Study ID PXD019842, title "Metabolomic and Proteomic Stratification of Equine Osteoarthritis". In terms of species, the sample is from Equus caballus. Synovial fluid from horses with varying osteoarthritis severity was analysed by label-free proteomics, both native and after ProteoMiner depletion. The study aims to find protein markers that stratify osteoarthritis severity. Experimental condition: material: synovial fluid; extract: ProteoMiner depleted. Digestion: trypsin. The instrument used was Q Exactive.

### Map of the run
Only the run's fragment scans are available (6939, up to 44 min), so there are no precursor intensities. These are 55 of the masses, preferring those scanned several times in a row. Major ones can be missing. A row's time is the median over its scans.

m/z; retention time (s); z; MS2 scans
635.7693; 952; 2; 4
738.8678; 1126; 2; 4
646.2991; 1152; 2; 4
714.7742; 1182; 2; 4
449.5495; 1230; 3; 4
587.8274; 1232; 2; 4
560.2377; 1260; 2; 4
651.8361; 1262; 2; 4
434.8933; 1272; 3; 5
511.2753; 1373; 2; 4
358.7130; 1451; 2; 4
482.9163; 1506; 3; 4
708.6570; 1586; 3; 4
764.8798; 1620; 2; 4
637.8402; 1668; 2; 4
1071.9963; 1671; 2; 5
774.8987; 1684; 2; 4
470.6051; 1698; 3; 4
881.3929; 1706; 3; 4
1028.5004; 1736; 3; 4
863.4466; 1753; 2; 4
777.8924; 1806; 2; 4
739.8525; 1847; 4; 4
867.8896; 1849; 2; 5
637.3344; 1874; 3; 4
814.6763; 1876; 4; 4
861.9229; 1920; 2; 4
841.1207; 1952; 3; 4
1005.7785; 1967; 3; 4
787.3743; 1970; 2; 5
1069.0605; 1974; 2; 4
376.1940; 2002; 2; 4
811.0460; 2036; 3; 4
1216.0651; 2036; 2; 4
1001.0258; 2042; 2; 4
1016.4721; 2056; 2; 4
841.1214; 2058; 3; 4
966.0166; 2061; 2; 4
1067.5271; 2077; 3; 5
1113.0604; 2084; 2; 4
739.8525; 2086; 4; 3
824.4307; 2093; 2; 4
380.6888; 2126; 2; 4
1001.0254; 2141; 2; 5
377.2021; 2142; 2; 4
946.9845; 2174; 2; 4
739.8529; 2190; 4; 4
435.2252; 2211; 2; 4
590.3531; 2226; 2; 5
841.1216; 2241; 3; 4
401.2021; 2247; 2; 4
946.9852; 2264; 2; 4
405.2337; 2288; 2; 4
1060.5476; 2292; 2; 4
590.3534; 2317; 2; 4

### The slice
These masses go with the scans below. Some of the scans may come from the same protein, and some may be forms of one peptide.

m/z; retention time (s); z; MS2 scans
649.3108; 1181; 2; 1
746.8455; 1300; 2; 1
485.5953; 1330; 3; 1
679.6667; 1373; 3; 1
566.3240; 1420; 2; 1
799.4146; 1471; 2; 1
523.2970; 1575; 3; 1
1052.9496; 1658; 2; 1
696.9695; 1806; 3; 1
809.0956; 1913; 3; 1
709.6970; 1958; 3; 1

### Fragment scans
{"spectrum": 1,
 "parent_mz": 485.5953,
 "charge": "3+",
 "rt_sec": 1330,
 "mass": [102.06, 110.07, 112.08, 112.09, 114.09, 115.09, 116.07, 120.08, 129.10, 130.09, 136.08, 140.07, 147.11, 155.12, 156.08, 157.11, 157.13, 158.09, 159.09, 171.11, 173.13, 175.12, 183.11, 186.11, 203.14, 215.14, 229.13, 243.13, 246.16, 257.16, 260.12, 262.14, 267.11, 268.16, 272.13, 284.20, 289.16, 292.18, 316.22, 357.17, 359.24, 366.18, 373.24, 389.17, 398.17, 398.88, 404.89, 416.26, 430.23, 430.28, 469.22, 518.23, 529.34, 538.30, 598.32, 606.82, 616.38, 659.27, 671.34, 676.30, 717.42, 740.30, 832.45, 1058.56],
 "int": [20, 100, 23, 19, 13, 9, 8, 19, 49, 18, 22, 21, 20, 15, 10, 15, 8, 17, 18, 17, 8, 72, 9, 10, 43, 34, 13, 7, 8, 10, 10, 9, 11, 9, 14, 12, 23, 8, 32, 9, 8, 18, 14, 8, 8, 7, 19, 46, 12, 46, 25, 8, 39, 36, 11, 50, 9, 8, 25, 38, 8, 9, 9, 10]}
Fragment assignments: y1 = 175.12, y2 = 246.16, y3 = 359.24, y4 = 416.26, y5 = 529.34, y6 = 616.38, y7 = 717.42, y8 = 832.45, y10^2 = 538.30, y11^2 = 606.82, y11^3 = 404.89, y12^2 = 671.34, b2 = 243.13, y1-H2O = 157.11, y1-NH3 = 158.09, y2-NH3 = 229.13, y10-NH3 = 1058.56, a2 = 215.14, internal-LGL = 284.20, immonium E = 102.06, immonium H = 110.07, immonium R-NH3 = 112.09
Proposed sequence: LEHSRDTSLGLAR
Est. probability: 0.99
Source protein: a variant or close relative of Complement C3 (C3, A0A9L0RG95)

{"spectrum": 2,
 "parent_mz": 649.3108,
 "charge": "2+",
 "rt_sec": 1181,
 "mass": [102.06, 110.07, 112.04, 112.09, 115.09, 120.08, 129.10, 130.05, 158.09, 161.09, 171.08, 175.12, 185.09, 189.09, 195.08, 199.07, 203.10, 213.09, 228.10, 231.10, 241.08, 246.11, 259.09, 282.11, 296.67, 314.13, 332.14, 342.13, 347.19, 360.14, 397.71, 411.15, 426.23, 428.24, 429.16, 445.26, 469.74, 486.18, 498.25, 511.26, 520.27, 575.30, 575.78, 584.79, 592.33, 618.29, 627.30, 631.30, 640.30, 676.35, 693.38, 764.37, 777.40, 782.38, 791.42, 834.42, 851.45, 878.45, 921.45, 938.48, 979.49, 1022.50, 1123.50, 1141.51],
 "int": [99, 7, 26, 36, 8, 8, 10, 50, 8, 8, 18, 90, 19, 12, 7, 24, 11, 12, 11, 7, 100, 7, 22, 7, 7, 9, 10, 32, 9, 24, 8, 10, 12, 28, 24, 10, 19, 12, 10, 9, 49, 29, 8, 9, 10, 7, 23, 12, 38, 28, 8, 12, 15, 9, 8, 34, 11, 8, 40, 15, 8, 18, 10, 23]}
Fragment assignments: y1 = 175.12, y4 = 445.26, y5 = 592.33, y6 = 693.38, y6^2 = 347.19, y7^2 = 397.71, y8 = 851.45, y8^2 = 426.23, y9 = 938.48, y9^2 = 469.74, y10^2 = 520.27, y11^2 = 584.79, b1 = 130.05, b2 = 259.09, b3 = 360.14, b11 = 1123.50, y1-NH3 = 158.09, y4-NH3 = 428.24, y5-NH3 = 575.30, y6-NH3 = 676.35, y7-NH3 = 777.40, y8-NH3 = 834.42, y9-NH3 = 921.45, y10-NH3 = 1022.50, y10-H2O^2 = 511.26, y11-H2O^2 = 575.78, b2-H2O = 241.08, b3-H2O = 342.13, b4-H2O = 429.16, b5-H2O = 486.18, a1 = 102.06, a2 = 231.10, a3 = 332.14, parent-H2O^2 = 640.30, internal-TS-CO = 161.09, internal-TS-H2O = 171.08, internal-TT-H2O = 185.09, internal-TS = 189.09, internal-TT = 203.10, internal-TSG-H2O = 228.10, internal-TSG = 246.11, immonium R-NH3 = 112.09, immonium F = 120.08
Proposed sequence: (ac)-SETSGTTFGGRR
Est. probability: 0.99
Source protein: Coagulation factor XIII A chain (F13A1, F6UZI2)

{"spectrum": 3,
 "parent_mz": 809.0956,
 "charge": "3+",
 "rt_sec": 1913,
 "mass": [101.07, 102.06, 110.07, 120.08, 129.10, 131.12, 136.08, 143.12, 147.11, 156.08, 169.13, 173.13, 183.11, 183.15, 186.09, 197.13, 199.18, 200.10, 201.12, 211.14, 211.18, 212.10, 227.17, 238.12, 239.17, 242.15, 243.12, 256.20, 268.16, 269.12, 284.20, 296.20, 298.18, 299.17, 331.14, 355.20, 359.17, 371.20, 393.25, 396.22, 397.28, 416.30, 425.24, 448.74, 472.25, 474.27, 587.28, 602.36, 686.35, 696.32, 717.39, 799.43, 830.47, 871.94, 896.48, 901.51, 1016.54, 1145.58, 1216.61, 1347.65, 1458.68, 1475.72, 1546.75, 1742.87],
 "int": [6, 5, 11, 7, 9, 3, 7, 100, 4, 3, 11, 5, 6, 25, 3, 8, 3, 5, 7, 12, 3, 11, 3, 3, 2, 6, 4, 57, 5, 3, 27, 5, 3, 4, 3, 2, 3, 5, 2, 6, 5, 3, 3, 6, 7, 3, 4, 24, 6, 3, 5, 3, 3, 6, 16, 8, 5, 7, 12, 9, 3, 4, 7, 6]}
Fragment assignments: y1 = 147.11, y3 = 416.30, y5 = 602.36, y6 = 717.39, y7 = 830.47, y8 = 901.51, y9 = 1016.54, y10 = 1145.58, y11 = 1216.61, y12 = 1347.65, y13 = 1475.72, y14 = 1546.75, y16 = 1742.87, y16^2 = 871.94, b2 = 284.20, b3 = 397.28, y1-H2O = 129.10, y13-NH3 = 1458.68, a1 = 143.12, a2 = 256.20, internal-PV-CO = 169.13, internal-QG = 186.09, internal-PV = 197.13, internal-LL-CO = 199.18, internal-AQ = 200.10, internal-LL = 227.17, internal-LQ = 242.15, internal-PVA = 268.16, internal-TPV = 298.18, internal-LQG = 299.17, internal-AQM = 331.14, internal-GTPV = 355.20, internal-PVAQ = 396.22, immonium Q = 101.07, immonium E = 102.06
Proposed sequence: (cam)-ILLQGTPVAQMAEDAIDGERLK
Est. probability: 0.70
Other candidates: another sequence or form (confidence 0.30)
Source protein: Complement C3 (C3, A0A9L0RG95), if the peptide is right

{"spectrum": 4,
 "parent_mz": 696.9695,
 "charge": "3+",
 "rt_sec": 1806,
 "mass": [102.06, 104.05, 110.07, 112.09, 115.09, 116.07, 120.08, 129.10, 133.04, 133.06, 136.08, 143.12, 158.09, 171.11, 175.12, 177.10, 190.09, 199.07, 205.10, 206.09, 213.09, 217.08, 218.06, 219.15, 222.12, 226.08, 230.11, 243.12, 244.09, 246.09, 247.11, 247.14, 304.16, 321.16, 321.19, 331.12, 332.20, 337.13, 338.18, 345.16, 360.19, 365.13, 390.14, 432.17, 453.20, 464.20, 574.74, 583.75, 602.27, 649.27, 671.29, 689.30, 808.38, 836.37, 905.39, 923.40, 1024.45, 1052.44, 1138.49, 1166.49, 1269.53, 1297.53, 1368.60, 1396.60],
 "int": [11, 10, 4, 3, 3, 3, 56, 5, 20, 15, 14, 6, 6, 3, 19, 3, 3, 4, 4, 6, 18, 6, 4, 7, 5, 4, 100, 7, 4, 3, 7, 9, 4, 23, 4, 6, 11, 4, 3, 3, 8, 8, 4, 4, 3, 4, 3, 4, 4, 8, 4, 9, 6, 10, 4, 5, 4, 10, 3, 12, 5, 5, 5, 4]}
Fragment assignments: y1 = 133.06, y2 = 230.11, y3 = 390.14, b3 = 432.17, b5 = 602.27, b6 = 689.30, b6^2 = 345.16, b7 = 836.37, b8 = 923.40, b9 = 1052.44, b10 = 1166.49, b10^2 = 583.75, b11 = 1297.53, b11^2 = 649.27, b12 = 1396.60, y2-NH3 = 213.09, b6-H2O = 671.29, b8-H2O = 905.39, b8-H2O^2 = 453.20, b10-H2O^2 = 574.74, a1 = 133.04, a7 = 808.38, a9 = 1024.45, a10 = 1138.49, a11 = 1269.53, a12 = 1368.60, internal-LG-CO = 143.12, internal-LG = 171.11, internal-FG-CO = 177.10, internal-SE-H2O = 199.07, internal-FG = 205.10, internal-SE = 217.08, internal-GC(cam) = 218.06, internal-VF-CO = 219.15, internal-EN-H2O = 226.08, internal-EN = 244.09, internal-NM = 246.09, internal-VF = 247.14, internal-VFG = 304.16, internal-SEN = 331.12, internal-FGC(cam) = 365.13, internal-VFGC(cam) = 464.20, immonium E = 102.06, immonium M = 104.05, immonium R-NH3 = 112.09, immonium F = 120.08
Proposed sequence: C(cam)RDLGSFSENMVVFGC(cam)PN
Est. probability: 0.99
Source protein: Complement C3 (C3, A0A9L0RG95)

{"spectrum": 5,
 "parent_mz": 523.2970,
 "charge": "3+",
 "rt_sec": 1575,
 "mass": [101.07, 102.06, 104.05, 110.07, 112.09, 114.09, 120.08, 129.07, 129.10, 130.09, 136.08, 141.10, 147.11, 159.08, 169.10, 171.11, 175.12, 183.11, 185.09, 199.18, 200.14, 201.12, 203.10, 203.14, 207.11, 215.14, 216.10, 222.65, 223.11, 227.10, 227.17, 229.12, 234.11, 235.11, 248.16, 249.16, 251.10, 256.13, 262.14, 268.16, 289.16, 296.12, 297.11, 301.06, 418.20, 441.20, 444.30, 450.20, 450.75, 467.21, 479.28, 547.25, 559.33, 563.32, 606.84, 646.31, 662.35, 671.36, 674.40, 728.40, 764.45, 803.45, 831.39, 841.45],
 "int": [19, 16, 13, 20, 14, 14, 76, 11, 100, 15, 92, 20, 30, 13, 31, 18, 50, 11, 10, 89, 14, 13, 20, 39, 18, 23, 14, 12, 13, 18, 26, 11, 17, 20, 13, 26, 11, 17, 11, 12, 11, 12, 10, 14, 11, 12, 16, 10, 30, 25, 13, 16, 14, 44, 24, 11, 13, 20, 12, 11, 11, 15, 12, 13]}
Fragment assignments: y1 = 175.12, y3 = 444.30, y3^2 = 222.65, y4 = 559.33, y8^2 = 479.28, y10^2 = 563.32, y11^2 = 606.84, y12^2 = 671.36, b2 = 227.17, y7-NH3 = 841.45, y12-H2O^2 = 662.35, a2 = 199.18, internal-SPA = 256.13, internal-PAV = 268.16, immonium E = 102.06, immonium R-NH3 = 112.09
Proposed sequence: LLESPAVALDDIRR
Est. probability: 0.99
Source protein: Cartilage intermediate layer protein 2 (CILP2, F7CCP9)

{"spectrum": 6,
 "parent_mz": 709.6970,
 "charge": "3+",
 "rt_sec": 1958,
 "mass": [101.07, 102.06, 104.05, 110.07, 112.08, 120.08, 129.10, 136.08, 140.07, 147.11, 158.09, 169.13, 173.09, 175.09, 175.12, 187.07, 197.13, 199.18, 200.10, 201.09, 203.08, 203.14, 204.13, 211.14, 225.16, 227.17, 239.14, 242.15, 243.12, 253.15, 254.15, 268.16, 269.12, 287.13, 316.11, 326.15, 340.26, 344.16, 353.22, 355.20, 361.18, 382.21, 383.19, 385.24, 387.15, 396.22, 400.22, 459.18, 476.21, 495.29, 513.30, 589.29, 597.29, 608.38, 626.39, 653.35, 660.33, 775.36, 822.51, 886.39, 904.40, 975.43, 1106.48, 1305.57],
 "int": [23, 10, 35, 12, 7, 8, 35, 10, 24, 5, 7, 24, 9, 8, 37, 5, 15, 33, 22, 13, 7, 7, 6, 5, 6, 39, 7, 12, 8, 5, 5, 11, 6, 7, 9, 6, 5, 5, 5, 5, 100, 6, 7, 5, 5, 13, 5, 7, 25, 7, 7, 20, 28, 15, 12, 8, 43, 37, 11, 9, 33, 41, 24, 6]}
Fragment assignments: y1 = 175.12, y3 = 361.18, y4 = 476.21, y5 = 589.29, y6 = 660.33, y7 = 775.36, y8 = 904.40, y9 = 975.43, y10 = 1106.48, y12 = 1305.57, b2 = 227.17, b3 = 340.26, b6 = 626.39, b8 = 822.51, y1-NH3 = 158.09, y2-NH3 = 287.13, y3-NH3 = 344.16, y4-NH3 = 459.18, y8-H2O = 886.39, b6-H2O = 608.38, a2 = 199.18, internal-PV-CO = 169.13, internal-AE-CO = 173.09, internal-MA-CO = 175.09, internal-DA = 187.07, internal-PV = 197.13, internal-AQ = 200.10, internal-AE = 201.09, internal-MA = 203.08, internal-LQ = 242.15, internal-PVA = 268.16, internal-AED = 316.11, internal-GTPV = 355.20, internal-AEDA = 387.15, internal-PVAQ = 396.22, internal-LQGT = 400.22, immonium Q = 101.07, immonium E = 102.06, immonium M = 104.05
Proposed sequence: ILLQGTPVAQMAEDAIDGER
Est. probability: 0.99
Source protein: Complement C3 (C3, A0A9L0RG95)

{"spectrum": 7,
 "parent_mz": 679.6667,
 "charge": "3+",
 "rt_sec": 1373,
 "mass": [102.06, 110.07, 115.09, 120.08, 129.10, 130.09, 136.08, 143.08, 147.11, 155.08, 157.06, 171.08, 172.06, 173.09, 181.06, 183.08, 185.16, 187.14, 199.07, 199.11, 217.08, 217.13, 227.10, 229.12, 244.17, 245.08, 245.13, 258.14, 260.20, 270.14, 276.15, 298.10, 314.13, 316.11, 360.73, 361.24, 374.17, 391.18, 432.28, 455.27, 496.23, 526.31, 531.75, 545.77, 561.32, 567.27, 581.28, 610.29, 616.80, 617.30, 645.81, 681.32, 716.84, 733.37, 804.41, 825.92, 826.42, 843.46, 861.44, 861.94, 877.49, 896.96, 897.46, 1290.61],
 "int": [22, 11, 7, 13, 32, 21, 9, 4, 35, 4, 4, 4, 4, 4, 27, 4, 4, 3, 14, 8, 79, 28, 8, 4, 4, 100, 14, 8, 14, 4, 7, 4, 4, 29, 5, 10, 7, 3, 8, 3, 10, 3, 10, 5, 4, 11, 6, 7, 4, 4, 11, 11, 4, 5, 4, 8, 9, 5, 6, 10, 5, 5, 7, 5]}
Fragment assignments: y1 = 147.11, y2 = 260.20, y3 = 361.24, y4 = 432.28, y5 = 561.32, y15^2 = 825.92, y16^2 = 861.44, y17^2 = 896.96, b2 = 245.08, b3 = 316.11, y1-H2O = 129.10, y1-NH3 = 130.09, b3-H2O = 298.10, a2 = 217.08, internal-AA-CO = 115.09, internal-AA = 143.08, internal-AT-H2O = 155.08, internal-AT = 173.09, internal-EV = 229.12, immonium E = 102.06, immonium H = 110.07, y15^2 13C = 826.42, y16^2 13C = 861.94, y17^2 13C = 897.46
Proposed sequence: DEAAGGLRPHDEEVEATLK
Est. probability: 0.90
Source protein: Collagen type II alpha 1 chain (COL2A1, A0A5F5PIB7)

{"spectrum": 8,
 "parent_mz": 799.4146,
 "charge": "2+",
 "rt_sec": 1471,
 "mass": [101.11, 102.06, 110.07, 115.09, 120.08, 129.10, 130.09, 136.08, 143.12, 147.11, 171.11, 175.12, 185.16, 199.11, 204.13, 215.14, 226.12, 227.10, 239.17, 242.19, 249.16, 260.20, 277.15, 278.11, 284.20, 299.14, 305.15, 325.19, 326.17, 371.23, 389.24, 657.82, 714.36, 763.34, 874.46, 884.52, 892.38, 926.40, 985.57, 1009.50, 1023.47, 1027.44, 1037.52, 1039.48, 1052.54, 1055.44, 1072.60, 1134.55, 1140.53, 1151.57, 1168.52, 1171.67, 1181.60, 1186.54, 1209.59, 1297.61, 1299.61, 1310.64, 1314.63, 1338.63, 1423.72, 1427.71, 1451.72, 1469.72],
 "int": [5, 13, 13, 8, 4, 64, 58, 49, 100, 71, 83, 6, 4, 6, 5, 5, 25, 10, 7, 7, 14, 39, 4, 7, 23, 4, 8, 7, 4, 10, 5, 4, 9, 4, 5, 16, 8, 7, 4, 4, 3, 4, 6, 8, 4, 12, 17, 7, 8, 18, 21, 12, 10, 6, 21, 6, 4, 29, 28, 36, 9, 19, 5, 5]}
Fragment assignments: y1 = 147.11, y2 = 260.20, y3 = 389.24, y7 = 874.46, y8 = 1037.52, y9 = 1151.57, y10 = 1314.63, y10^2 = 657.82, y11 = 1427.71, y11^2 = 714.36, b2 = 171.11, b3 = 284.20, b8 = 1009.50, b10 = 1209.59, b11 = 1338.63, b12 = 1451.72, y1-H2O = 129.10, y1-NH3 = 130.09, y2-H2O = 242.19, y3-H2O = 371.23, y9-NH3 = 1134.55, y10-NH3 = 1297.61, a2 = 143.12, a10 = 1181.60, a11 = 1310.64, a12 = 1423.72, internal-LY-CO = 249.16, internal-LY = 277.15, internal-YN = 278.11, immonium K = 101.11, immonium E = 102.06, immonium Y = 136.08
Proposed sequence: AVLYNYREAEELK
Est. probability: 0.99
Source protein: Complement C3 (C3, A0A9L0RG95)
Likely also present: KAPQVSTPTLVEIGR (2+, m/z 798.46): y1 = 175.12, y8 = 884.52, y9 = 985.57, y10 = 1072.60, y11 = 1171.67

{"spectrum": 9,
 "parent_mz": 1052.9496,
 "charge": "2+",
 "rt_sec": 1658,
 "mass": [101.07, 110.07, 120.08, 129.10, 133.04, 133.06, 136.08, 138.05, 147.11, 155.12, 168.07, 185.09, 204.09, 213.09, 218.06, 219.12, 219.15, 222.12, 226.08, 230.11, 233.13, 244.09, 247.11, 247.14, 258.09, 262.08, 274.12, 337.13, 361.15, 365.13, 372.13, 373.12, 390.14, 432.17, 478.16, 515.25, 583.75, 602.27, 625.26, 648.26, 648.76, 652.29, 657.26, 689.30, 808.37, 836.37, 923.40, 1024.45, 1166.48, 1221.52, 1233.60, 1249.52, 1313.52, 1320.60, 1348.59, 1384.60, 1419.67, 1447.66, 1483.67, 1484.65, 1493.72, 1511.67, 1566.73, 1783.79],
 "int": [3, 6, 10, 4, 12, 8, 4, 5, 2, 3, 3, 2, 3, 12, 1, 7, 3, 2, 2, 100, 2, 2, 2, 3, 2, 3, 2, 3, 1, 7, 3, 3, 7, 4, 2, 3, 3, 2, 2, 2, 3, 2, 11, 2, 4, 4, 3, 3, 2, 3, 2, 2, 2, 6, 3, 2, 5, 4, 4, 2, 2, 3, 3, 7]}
Against scan 4, this peptide measures about 16.00 Da heavier. Recurring here: that scan's b6, b7, b8, b10, b10^2, y1, y2 and y3. Moved by the same mass, divided by the ion's charge: scan 4's b11 to 1313.52, b11^2 to 657.26.
Fragment assignments: y1 = 133.06, y2 = 230.11, y3 = 390.14, b3 = 432.17, b5 = 602.27, b6 = 689.30, b7 = 836.37, b8 = 923.40, b10 = 1166.48, b10^2 = 583.75, b11 = 1313.52, b11^2 = 657.26, b13 = 1511.67, y2-NH3 = 213.09, y3-H2O = 372.13, y3-NH3 = 373.12, b11-CH4SO = 1249.52, b11-H2O^2 = 648.26, b11-NH3^2 = 648.76, b12-CH4SO = 1348.59, b13-CH4SO = 1447.66, a1 = 133.04, a7 = 808.37, a13 = 1483.67, internal-GC(cam) = 218.06, internal-M(ox)V-CO = 219.12, internal-VF-CO = 219.15, internal-EN-H2O = 226.08, internal-EN = 244.09, internal-M(ox)V = 247.11, internal-VF = 247.14, internal-C(cam)P = 258.09, internal-NM(ox) = 262.08, internal-NM(ox)V = 361.15, internal-FGC(cam) = 365.13, internal-SENM(ox) = 478.16, immonium F = 120.08
Proposed sequence: C(cam)RDLGSFSENM(ox)VVFGC(cam)PN
Est. probability: 0.99
Source protein: Complement C3 (C3, A0A9L0RG95)

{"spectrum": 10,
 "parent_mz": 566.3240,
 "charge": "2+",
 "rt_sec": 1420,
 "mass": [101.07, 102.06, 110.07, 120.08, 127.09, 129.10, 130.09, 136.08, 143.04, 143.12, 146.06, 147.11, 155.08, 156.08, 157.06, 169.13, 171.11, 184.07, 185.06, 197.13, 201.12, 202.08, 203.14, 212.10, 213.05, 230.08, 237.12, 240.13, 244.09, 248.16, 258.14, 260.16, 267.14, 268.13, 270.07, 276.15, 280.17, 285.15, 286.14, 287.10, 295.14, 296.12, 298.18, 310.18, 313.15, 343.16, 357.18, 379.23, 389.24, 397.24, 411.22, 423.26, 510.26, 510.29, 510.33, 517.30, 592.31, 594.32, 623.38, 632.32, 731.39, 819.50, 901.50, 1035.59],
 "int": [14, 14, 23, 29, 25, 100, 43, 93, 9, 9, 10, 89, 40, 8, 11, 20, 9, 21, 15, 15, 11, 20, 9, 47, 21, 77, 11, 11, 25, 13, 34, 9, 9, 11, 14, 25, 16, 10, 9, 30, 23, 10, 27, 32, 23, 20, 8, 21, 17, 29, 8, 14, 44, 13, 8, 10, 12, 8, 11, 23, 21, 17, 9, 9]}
Fragment assignments: y1 = 147.11, y2 = 310.18, y3 = 423.26, y5 = 623.38, y7 = 819.50, b2 = 155.08, b3 = 212.10, b4 = 313.15, y1-H2O = 129.10, y1-NH3 = 130.09, b4-H2O = 295.14, b7-H2O = 592.31, a2 = 127.09, a4 = 285.15, internal-TPV-H2O = 280.17, internal-TPV = 298.18, internal-PVTV = 397.24, internal-PVTVI = 510.33, immonium Y = 136.08
Proposed sequence: PGGTPVTVIYK
Est. probability: 0.99
Source protein: Immmunoglobulin lambda light chain variable region (IGL, A0A0A1E417)

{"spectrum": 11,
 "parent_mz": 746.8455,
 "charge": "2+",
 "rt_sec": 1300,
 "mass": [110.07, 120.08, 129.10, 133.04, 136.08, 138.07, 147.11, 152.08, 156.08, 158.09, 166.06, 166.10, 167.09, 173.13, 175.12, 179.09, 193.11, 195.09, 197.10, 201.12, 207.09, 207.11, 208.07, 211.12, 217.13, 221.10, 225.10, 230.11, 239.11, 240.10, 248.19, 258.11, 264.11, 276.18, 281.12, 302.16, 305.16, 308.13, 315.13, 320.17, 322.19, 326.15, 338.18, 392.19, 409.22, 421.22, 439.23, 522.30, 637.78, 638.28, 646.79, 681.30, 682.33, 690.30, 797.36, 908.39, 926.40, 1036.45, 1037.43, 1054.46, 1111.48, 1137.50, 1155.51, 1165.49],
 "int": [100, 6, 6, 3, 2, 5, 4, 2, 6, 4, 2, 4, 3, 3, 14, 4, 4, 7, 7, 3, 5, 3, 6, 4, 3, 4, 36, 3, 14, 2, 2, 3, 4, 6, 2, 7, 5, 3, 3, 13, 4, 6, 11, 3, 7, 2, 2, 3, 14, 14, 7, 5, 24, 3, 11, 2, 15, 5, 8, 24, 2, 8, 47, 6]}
Fragment assignments: y1 = 175.12, y2 = 322.19, y3 = 409.22, y4 = 522.30, y5 = 682.33, y6 = 797.36, y7 = 926.40, y8 = 1054.46, y9 = 1155.51, y10^2 = 646.79, y11^2 = 690.30, b2 = 201.12, b3 = 338.18, b4 = 439.23, y1-NH3 = 158.09, y2-NH3 = 305.16, y3-NH3 = 392.19, y7-H2O = 908.39, y8-H2O = 1036.45, y8-NH3 = 1037.43, y9-H2O = 1137.50, y10-H2O^2 = 637.78, y11-H2O^2 = 681.30, b3-H2O = 320.17, b4-H2O = 421.22, a2 = 173.13, internal-SH-CO = 197.10, internal-SH-H2O = 207.09, internal-HT-CO = 211.12, internal-HT-H2O = 221.10, internal-SH = 225.10, internal-TQ = 230.11, internal-HT = 239.11, internal-QE-H2O = 240.10, internal-QE = 258.11, internal-SHT-H2O = 308.13, internal-SHT = 326.15, immonium H = 110.07, immonium F = 120.08, immonium C(cam) = 133.04, y10-H2O^2 13C = 638.28
Proposed sequence: ISHTQEDC(cam)LSFR
Est. probability: 0.99
Source protein: Complement C3 (C3, A0A9L0RG95)

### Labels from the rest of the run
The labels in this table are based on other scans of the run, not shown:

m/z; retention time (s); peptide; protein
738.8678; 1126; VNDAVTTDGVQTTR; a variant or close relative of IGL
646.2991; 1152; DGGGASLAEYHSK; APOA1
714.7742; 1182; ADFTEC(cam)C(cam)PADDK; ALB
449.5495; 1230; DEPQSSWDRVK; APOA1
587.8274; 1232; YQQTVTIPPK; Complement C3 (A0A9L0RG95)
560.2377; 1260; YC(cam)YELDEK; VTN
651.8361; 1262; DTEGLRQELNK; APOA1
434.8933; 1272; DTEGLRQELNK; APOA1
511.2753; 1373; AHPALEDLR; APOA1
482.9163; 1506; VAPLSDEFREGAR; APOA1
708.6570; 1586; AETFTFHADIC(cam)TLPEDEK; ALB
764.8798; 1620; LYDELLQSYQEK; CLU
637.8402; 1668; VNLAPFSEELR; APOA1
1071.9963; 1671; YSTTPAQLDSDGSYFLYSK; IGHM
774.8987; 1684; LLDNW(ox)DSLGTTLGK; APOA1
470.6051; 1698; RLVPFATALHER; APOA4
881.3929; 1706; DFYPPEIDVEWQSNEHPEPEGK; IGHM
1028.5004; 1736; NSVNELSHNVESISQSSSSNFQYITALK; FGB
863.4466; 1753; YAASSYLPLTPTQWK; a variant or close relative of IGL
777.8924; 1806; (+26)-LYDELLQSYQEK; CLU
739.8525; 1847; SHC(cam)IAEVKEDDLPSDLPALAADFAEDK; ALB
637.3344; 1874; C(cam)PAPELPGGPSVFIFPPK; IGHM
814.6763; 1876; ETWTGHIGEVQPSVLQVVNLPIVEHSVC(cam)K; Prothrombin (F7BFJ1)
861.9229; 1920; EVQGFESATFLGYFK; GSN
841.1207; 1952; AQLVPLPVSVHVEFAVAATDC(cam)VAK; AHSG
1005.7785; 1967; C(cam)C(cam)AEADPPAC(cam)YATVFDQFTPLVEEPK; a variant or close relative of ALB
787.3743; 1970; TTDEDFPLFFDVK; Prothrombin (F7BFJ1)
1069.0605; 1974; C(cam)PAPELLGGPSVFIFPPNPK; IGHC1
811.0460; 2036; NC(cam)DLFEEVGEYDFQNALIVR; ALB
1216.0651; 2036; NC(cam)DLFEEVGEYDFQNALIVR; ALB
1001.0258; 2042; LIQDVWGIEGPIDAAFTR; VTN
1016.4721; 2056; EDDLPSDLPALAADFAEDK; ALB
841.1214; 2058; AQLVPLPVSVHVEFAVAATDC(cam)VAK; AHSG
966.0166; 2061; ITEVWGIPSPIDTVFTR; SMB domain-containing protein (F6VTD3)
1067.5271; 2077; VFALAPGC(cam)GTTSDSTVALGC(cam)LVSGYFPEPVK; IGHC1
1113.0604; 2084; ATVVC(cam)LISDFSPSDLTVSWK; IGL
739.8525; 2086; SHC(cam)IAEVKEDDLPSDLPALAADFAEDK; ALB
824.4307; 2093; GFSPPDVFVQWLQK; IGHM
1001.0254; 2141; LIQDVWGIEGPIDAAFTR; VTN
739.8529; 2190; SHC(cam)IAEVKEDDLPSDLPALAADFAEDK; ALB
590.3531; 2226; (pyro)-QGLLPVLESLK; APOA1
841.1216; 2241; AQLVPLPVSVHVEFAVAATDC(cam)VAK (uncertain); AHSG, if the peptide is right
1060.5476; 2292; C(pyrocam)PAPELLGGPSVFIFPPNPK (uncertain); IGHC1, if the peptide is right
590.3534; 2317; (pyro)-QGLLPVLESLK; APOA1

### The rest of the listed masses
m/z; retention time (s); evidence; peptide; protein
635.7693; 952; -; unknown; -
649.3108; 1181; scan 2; (ac)-SETSGTTFGGRR; F13A1
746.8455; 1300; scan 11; ISHTQEDC(cam)LSFR; Complement C3 (A0A9L0RG95)
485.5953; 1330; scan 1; LEHSRDTSLGLAR; a variant or close relative of Complement C3 (A0A9L0RG95)
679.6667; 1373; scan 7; DEAAGGLRPHDEEVEATLK; COL2A1
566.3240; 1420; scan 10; PGGTPVTVIYK; IGL
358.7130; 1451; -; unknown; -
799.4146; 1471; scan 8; AVLYNYREAEELK; Complement C3 (A0A9L0RG95)
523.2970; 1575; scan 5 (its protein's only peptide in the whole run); LLESPAVALDDIRR; CILP2 (rests on one peptide)
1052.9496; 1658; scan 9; C(cam)RDLGSFSENM(ox)VVFGC(cam)PN; Complement C3 (A0A9L0RG95)
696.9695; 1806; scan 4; C(cam)RDLGSFSENMVVFGC(cam)PN; Complement C3 (A0A9L0RG95)
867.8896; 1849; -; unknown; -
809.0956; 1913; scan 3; (cam)-ILLQGTPVAQMAEDAIDGERLK (uncertain); Complement C3 (A0A9L0RG95), if the peptide is right
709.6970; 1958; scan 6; ILLQGTPVAQMAEDAIDGER; Complement C3 (A0A9L0RG95)
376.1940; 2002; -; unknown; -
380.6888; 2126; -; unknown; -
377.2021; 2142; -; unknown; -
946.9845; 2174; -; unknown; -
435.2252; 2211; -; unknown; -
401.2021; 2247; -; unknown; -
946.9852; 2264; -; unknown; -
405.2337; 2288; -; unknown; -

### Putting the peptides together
- Scans 1, 4, 6, 8, 9 and 11: 5 peptides of Complement C3 (C3, A0A9L0RG95) or of its close relatives. Scan 3 may belong here too.